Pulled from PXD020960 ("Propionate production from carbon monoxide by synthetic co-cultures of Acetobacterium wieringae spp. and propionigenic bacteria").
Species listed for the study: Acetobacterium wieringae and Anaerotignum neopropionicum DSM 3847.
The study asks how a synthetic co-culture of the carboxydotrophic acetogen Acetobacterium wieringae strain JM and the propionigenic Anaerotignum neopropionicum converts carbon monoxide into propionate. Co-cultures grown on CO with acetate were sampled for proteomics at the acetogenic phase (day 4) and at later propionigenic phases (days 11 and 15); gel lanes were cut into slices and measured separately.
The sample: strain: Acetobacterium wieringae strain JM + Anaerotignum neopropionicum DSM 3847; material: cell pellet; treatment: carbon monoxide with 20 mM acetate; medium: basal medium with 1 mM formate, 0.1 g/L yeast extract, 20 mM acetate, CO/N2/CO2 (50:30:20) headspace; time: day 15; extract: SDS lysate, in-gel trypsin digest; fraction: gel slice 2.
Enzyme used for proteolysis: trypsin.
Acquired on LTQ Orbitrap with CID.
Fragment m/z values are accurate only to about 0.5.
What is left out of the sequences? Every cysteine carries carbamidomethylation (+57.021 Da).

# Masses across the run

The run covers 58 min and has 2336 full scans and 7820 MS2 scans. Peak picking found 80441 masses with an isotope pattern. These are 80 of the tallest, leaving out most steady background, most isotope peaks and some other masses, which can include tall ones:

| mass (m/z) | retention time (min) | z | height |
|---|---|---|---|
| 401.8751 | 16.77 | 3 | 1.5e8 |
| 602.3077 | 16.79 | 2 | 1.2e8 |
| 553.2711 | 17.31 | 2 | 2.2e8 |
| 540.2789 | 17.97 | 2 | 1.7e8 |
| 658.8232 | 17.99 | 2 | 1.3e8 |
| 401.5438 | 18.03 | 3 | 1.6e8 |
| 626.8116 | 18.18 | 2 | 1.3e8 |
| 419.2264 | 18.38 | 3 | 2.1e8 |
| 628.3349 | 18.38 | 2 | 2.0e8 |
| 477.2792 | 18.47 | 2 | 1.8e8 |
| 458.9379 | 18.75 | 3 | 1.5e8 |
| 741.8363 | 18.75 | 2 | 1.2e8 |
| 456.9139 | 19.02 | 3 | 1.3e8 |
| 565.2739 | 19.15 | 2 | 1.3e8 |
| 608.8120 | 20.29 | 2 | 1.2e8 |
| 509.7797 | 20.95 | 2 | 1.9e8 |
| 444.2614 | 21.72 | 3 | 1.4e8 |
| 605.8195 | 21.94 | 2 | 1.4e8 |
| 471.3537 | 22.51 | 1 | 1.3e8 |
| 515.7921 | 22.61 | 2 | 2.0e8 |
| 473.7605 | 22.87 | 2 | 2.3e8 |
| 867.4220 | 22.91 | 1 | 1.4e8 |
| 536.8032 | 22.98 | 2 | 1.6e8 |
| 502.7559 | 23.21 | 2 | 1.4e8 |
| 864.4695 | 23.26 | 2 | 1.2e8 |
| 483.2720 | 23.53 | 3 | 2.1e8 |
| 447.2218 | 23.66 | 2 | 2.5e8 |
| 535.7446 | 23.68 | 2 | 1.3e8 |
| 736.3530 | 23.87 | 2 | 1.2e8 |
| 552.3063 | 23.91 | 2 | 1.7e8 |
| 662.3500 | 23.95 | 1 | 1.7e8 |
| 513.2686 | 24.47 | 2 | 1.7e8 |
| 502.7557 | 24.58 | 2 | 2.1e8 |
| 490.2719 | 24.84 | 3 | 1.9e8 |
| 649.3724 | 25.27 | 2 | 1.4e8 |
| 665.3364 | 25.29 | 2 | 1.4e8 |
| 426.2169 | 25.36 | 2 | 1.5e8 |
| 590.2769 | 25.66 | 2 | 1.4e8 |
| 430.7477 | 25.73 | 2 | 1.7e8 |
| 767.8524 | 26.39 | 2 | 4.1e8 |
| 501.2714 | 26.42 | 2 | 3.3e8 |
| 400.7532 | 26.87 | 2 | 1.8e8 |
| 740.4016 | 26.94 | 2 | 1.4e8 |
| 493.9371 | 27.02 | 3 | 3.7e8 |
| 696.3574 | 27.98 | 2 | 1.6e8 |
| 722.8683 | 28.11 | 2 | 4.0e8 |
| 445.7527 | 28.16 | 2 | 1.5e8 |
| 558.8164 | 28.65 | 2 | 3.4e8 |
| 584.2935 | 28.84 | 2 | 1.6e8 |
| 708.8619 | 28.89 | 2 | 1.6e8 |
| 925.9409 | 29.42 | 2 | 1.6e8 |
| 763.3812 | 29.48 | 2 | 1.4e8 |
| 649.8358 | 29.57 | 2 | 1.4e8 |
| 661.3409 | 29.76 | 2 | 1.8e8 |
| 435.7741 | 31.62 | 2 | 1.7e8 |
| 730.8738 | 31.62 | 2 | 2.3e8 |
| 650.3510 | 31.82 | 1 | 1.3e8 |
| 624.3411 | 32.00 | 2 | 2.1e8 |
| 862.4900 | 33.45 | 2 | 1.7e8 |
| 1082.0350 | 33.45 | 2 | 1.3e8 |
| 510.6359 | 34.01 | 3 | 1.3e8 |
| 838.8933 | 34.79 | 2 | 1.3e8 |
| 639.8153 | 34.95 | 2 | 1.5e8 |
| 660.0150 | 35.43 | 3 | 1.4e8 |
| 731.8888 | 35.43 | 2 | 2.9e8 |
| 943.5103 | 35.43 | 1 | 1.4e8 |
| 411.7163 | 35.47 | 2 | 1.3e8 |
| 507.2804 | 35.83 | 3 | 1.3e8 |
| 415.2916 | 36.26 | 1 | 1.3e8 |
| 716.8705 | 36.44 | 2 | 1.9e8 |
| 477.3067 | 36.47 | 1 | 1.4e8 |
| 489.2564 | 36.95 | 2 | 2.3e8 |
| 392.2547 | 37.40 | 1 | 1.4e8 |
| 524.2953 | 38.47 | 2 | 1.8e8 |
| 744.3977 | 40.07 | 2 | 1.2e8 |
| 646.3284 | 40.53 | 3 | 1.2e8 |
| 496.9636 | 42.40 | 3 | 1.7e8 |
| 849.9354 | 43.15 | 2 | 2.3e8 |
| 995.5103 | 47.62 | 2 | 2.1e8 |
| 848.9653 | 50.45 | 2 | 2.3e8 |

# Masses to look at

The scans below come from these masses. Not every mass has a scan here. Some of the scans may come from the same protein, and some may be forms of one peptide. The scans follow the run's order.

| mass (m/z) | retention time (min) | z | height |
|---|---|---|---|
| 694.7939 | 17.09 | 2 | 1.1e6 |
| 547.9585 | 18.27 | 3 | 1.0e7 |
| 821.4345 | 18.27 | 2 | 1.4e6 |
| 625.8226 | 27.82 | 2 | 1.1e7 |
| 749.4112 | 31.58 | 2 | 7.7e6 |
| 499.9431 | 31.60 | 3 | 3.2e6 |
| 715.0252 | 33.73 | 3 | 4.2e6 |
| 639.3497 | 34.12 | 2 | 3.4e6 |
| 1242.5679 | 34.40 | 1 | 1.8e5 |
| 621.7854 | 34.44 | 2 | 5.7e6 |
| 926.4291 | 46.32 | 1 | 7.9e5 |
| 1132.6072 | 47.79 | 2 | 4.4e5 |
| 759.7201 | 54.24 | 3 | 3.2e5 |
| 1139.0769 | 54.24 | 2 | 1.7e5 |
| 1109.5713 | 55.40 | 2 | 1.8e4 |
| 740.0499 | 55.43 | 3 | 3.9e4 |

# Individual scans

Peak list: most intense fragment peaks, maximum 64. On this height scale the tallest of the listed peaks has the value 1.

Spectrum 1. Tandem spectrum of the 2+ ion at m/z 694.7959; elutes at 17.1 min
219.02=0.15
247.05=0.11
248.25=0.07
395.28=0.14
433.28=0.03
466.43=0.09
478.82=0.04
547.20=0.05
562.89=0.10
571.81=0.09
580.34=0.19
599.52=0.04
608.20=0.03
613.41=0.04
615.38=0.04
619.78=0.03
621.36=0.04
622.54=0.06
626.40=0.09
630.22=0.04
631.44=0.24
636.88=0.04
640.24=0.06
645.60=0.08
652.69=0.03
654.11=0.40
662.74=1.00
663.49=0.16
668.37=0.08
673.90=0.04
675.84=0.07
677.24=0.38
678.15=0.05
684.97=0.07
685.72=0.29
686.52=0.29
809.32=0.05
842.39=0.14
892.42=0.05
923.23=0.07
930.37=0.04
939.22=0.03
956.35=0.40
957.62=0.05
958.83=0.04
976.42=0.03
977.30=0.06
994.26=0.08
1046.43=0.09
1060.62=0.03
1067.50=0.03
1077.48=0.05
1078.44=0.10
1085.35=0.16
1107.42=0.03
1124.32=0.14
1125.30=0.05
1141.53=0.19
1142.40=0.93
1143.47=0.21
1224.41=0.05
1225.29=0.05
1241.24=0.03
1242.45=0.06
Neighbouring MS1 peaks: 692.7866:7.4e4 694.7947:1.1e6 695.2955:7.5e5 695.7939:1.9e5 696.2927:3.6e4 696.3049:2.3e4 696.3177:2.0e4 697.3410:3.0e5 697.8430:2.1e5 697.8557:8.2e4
Candidate sequences:
1. M(+15.99)VGENM(+15.99)DNAFTK - 0.99
Peak labels:
a2	219.02
b2	247.05
y3	395.28
b4	433.28
y4	466.43
y8^2	478.82
b5	547.20
y10-18^2	562.89
y10^2	571.81
y5	580.34
y11^2	621.36
b6-17	677.24
b6-17 13C	678.15
precursor-18^2	685.72
b7	809.32
y7	842.39
b8	923.23
y8	956.35
b9-18	976.42
b9-17	977.30
b9	994.26
y9-18	1067.50
y9	1085.35
b10-17 or y10-18	1124.32
b10	1141.53
y10	1142.40
y10 13C	1143.47
b11	1242.45

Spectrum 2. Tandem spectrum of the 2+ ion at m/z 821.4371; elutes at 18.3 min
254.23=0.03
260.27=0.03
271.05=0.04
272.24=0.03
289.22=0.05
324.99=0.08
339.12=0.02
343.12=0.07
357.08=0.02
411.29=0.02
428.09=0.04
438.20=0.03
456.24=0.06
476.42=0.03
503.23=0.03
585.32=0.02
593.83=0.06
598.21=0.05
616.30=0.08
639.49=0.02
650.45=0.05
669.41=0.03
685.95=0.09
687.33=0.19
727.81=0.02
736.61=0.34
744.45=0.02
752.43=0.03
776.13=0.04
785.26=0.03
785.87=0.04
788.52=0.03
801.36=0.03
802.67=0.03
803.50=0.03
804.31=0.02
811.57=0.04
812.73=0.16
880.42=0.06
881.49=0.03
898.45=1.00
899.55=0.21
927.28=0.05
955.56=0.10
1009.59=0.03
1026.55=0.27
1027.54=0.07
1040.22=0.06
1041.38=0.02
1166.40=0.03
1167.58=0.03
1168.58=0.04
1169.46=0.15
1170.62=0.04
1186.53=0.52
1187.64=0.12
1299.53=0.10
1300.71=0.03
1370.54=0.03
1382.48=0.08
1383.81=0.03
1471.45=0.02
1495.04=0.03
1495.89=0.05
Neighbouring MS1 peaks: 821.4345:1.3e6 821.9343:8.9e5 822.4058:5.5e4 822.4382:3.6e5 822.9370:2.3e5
Candidate sequences:
1. AVTAICKPNPNSELK - 0.99
Peak labels:
b3-18	254.23
y2	260.27
b4	343.12
b5-18	438.20
b5	456.24
y10^2	593.83
b6-18	598.21
b6	616.30
y11^2	650.45
y6-18	669.41
y12^2	685.95
y6	687.33
y13^2	736.61
b7	744.45
y14^2	785.87
y7	801.36
precursor-18^2	812.73
y8-18	880.42
y8	898.45
y8 13C	899.55
b9	955.56
y9-17	1009.59
y9	1026.55
y9 13C	1027.54
y10-18	1168.58
y10-17	1169.46
y10-17 13C	1170.62
y10	1186.53
y10 13C	1187.64
y11	1299.53
y11 13C	1300.71
b13	1382.48

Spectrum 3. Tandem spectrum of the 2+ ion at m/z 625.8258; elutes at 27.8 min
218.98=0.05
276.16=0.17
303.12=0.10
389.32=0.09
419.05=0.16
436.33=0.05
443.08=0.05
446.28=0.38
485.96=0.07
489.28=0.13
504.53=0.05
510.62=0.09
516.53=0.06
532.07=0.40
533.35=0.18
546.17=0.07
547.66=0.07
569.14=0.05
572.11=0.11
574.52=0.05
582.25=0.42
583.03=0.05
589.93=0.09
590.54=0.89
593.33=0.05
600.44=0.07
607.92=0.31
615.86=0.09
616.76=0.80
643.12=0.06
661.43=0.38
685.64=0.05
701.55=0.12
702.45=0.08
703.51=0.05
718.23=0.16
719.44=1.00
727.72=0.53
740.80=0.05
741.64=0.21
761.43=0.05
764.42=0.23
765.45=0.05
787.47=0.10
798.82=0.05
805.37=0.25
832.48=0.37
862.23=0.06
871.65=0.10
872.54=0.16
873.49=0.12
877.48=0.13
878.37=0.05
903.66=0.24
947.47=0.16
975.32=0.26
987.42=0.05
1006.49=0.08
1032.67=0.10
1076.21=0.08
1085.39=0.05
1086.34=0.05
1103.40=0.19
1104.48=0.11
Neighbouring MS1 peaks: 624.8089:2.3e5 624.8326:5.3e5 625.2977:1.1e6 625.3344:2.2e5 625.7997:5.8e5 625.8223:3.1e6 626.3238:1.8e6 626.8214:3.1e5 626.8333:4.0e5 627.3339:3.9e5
Candidate sequences:
1. AFEAIEGSGLTR - 0.99
Peak labels:
b2	218.98
y2	276.16
y3	389.32
b4	419.05
y4	446.28
b5	532.07
y5	533.35
y6 or y11^2	590.54
precursor-18^2	616.76
b6	661.43
b7	718.23
y7	719.44
b8-18	787.47
b8	805.37
y8	832.48
b9	862.23
y9	903.66
a10	947.47
b10	975.32
y10	1032.67

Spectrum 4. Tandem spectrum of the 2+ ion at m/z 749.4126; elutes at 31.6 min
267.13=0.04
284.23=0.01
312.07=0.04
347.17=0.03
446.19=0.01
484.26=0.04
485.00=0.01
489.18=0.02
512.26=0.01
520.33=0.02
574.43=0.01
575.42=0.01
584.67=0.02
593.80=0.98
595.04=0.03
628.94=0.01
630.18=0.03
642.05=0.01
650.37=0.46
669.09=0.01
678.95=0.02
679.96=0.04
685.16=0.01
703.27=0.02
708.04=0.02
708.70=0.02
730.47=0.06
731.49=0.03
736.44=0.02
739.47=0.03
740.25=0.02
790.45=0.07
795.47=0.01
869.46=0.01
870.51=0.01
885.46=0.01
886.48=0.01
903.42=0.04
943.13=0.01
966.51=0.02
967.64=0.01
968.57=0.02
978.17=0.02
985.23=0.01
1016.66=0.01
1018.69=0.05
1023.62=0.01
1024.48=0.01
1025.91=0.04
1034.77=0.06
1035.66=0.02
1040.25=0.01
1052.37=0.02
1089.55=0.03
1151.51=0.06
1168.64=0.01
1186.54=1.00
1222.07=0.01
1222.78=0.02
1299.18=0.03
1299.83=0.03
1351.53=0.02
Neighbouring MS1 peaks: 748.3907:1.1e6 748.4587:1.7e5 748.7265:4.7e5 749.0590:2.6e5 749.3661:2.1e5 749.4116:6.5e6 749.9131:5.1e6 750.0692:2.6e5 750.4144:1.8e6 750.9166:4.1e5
Candidate sequences:
1. VVIPADLSQEVAEK - 0.99
Peak labels:
b3	312.07
y3	347.17
y11^2	593.80
y12^2	650.37
y7	790.45
y8	903.42
y10	1089.55
b11	1151.51
y11	1186.54
y12	1299.83
b13	1351.53

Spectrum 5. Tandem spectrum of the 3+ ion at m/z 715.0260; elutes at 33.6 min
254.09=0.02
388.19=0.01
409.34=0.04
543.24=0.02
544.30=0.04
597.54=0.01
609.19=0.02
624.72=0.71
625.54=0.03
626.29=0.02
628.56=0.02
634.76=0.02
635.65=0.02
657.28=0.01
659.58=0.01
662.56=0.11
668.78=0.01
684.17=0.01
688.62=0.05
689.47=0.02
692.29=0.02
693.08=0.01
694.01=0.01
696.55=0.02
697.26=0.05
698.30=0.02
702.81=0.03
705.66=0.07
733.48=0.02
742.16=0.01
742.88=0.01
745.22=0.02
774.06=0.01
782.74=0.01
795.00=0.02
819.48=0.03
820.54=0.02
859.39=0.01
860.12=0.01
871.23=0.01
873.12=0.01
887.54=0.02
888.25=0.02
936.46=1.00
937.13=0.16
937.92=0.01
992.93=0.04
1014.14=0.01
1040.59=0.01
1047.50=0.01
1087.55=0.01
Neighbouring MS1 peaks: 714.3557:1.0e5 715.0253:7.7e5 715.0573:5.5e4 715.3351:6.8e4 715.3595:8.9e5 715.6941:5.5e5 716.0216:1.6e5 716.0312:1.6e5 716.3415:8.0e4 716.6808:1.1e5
Candidate sequences:
1. ASIPGEVIPSKEFYDYEAK - 0.90
Peak labels:
b3-18	254.09
y16^3	624.72
a7	626.29
y17^3	662.56
y12^2	745.22
y15^2	888.25
y16^2	936.46
y17^2	992.93

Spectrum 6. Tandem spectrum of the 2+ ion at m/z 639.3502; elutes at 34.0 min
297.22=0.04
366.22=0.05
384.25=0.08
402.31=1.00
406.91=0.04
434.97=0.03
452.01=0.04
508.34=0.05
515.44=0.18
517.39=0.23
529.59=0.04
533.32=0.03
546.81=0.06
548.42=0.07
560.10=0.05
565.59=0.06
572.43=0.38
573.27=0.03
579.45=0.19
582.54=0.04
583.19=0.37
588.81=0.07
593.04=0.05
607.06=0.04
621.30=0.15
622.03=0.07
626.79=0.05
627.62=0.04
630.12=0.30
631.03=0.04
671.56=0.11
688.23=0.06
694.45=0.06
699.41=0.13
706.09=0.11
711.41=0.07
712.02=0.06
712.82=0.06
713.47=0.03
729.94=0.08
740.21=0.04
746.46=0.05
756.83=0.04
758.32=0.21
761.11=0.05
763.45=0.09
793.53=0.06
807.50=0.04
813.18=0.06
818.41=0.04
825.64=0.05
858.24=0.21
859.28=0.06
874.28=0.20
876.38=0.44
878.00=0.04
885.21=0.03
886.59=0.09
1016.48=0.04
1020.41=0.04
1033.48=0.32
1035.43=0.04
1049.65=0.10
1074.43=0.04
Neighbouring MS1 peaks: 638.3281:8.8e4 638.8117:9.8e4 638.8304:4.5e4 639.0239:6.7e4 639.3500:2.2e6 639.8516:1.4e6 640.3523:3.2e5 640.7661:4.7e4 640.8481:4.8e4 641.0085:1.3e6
Candidate sequences:
1. IMFQSVGIPTGK - 0.99
Peak labels:
y4-18	384.25
y4	402.31
y5	515.44
y10^2	517.39
y6	572.43
y6 13C	573.27
a5	579.45
y11^2	583.19
precursor-18^2	630.12
y7	671.56
b7-17	746.46
y8	758.32
b7	763.45
b8	876.38
y9	886.59
y10	1033.48

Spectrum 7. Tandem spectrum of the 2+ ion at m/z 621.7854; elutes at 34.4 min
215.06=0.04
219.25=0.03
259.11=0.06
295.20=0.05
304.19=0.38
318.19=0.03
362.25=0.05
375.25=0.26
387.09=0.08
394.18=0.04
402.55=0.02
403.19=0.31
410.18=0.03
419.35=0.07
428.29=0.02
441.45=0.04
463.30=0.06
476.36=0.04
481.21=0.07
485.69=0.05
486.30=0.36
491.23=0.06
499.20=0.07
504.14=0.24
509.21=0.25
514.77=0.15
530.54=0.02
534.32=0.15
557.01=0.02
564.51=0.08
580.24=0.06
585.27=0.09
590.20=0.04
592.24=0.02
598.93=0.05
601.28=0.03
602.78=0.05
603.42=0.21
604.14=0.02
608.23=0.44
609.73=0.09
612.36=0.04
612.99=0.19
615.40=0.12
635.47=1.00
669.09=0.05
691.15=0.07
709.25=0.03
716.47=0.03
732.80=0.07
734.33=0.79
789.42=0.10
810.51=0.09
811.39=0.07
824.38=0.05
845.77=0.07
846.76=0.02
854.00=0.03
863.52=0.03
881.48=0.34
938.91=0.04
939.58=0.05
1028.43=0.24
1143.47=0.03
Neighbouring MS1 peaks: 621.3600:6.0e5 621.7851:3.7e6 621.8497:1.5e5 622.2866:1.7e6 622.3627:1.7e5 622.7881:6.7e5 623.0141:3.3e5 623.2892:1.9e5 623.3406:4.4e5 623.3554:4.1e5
Candidate sequences:
1. VDFFVTDDER - 0.99
Peak labels:
b2	215.06
y2	304.19
y5^2	318.19
b3	362.25
y3	419.35
a4	481.21
b4-18	491.23
b4	509.21
y8^2	514.77
y4	534.32
b5-18	590.20
b5	608.23
precursor-18^2	612.99
y5	635.47
b6	709.25
y6-18	716.47
y6	734.33
b7	824.38
y7-18	863.52
y7	881.48
b8	939.58
y8	1028.43
y9	1143.47

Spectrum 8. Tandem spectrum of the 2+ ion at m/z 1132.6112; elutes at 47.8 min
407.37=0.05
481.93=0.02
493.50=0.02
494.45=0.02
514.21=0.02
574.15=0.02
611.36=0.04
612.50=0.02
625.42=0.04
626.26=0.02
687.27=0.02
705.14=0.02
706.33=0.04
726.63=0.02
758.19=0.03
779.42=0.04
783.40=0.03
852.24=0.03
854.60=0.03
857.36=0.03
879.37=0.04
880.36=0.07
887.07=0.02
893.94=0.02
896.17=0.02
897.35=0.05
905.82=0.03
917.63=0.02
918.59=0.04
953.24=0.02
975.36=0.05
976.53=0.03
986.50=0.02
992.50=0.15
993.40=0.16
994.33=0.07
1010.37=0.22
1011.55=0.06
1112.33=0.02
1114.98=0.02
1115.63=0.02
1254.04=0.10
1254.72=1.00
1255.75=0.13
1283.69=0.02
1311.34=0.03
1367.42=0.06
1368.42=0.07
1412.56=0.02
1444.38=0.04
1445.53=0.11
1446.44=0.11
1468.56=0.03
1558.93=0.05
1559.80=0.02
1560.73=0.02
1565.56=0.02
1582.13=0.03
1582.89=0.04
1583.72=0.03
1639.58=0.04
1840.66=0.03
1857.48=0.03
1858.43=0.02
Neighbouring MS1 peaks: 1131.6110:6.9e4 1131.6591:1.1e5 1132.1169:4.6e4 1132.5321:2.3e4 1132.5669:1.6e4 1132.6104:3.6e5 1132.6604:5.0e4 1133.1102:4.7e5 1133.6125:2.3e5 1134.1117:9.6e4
Candidate sequences:
1. ILINEVNTLPGFTNISMYPK - 0.90
Peak labels:
y3	407.37
y5	625.42
y5 13C	626.26
b7-17	779.42
y7	852.24
b8-18	879.37
b8-17	880.36
b8	897.35
b9-18	992.50
b9-17	993.40
b9-17 13C	994.33
b9	1010.37
b9 13C	1011.55
y11	1254.72
y11 13C	1255.75
b13	1412.56
y13	1468.56
y14	1582.89
y14 13C	1583.72

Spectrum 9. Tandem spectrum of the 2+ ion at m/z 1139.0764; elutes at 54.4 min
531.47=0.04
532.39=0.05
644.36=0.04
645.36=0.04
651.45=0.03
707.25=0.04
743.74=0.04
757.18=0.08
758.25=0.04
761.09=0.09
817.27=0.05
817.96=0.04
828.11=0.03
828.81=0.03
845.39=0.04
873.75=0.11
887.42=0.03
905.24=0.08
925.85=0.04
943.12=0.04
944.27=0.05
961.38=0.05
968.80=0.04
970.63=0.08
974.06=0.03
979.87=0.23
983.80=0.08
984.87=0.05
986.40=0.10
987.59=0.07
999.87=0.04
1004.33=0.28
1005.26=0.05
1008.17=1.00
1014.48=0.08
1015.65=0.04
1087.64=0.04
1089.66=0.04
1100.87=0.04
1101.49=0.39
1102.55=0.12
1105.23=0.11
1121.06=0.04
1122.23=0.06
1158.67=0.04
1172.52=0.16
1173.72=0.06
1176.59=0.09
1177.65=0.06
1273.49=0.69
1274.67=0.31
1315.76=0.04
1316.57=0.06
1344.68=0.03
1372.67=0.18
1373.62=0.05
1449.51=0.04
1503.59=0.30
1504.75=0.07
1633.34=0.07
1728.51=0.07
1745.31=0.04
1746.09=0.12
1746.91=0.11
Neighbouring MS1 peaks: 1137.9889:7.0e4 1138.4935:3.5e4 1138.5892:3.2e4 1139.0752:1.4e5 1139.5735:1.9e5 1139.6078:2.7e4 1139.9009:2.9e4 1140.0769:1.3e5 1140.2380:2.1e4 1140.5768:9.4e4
Candidate sequences:
1. VYGPDGGQMVTASADALIAEIAK - 0.99
Peak labels:
y6	644.36
b8-17 or y7	757.18
y18^2	873.75
b9-18	887.42
b9	905.24
y20-18^2	970.63
y20^2	979.87
b10-18	986.40
b10-18 13C	987.59
b10	1004.33
b10 13C	1005.26
y21^2	1008.17
y10	1014.48
y10 13C	1015.65
y22^2	1089.66
y11	1101.49
y11 13C	1102.55
b11	1105.23
y12	1172.52
y12 13C	1173.72
b12	1176.59
b12 13C	1177.65
y13	1273.49
y13 13C	1274.67
b14-18	1316.57
y14	1372.67
y14 13C	1373.62
b15	1449.51
y15	1503.59
y15 13C	1504.75
y18	1746.09
y18 13C	1746.91

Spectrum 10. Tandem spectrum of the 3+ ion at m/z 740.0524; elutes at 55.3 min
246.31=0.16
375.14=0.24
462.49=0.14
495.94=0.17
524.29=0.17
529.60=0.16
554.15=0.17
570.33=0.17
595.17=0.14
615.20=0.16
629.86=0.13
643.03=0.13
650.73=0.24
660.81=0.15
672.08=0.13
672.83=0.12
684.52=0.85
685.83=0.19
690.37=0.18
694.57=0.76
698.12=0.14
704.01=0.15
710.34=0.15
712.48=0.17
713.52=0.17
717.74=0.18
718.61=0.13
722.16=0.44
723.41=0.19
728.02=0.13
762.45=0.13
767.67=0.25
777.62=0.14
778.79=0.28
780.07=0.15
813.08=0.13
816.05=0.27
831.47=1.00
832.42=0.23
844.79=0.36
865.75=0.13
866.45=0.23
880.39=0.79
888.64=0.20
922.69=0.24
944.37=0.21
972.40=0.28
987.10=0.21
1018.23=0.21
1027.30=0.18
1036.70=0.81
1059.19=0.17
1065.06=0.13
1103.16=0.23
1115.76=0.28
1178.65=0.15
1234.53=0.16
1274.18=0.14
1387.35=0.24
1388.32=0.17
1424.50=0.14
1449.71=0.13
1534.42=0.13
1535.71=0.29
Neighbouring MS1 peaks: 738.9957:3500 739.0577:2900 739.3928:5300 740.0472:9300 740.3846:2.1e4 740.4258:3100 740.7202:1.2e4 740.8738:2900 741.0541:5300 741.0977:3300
Candidate sequences:
1. EALEAFEEALGNIM(+15.99)PVLEVK - 0.99
Peak labels:
y2	246.31
y3	375.14
y5-17	570.33
y11^2	615.20
y12^2	650.73
y6	684.52
b13^2	694.57
b14^2	767.67
y7	831.47
y7 13C	832.42
b16^2	865.75
y16^2	888.64
b17^2	922.69
y8	944.37
b9-18	972.40
b18^2	987.10
b19^2	1036.70

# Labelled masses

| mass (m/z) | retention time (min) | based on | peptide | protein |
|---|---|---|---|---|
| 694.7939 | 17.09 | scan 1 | M(+15.99)VGENM(+15.99)DNAFTK | Phosphoglucomutase (A0ABY6HFD0) |
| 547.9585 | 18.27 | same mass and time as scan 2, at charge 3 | AVTAICKPNPNSELK | Phosphoglucomutase (A0ABY6HFD0) |
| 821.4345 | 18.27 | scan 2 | AVTAICKPNPNSELK | Phosphoglucomutase (A0ABY6HFD0) |
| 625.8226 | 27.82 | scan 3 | AFEAIEGSGLTR | ddl |
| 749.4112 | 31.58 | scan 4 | VVIPADLSQEVAEK | ddl |
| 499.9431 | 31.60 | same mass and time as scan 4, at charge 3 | VVIPADLSQEVAEK | ddl |
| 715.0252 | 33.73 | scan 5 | ASIPGEVIPSKEFYDYEAK | ddl |
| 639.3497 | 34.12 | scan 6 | IMFQSVGIPTGK | ddl |
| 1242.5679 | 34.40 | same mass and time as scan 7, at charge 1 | VDFFVTDDER | ddl |
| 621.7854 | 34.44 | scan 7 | VDFFVTDDER | ddl |
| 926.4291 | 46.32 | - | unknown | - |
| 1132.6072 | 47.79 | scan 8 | ILINEVNTLPGFTNISMYPK | ddl |
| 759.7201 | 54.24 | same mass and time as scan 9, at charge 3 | VYGPDGGQMVTASADALIAEIAK | Phosphoglucomutase (A0ABY6HFD0) |
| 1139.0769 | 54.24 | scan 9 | VYGPDGGQMVTASADALIAEIAK | Phosphoglucomutase (A0ABY6HFD0) |
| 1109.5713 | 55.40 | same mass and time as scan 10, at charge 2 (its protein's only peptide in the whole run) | EALEAFEEALGNIM(+15.99)PVLEVK | rpsG (rests on one peptide) |
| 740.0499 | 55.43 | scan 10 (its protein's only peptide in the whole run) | EALEAFEEALGNIM(+15.99)PVLEVK | rpsG (rests on one peptide) |

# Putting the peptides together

- Scans 1, 2 and 9: 3 peptides of Phosphoglucomutase (LNN31_01180, A0ABY6HFD0, Acetobacterium wieringae). These scans cover residues 156-178 and 201-227 of its 565 residues.
- Scans 3, 4, 5, 6, 7 and 8: 6 peptides of D-alanine--D-alanine ligase (ddl, A0A5D0WJS4, Acetobacterium wieringae). These scans cover residues 134-145, 233-251, 260-273 and 281-322 of its 350 residues.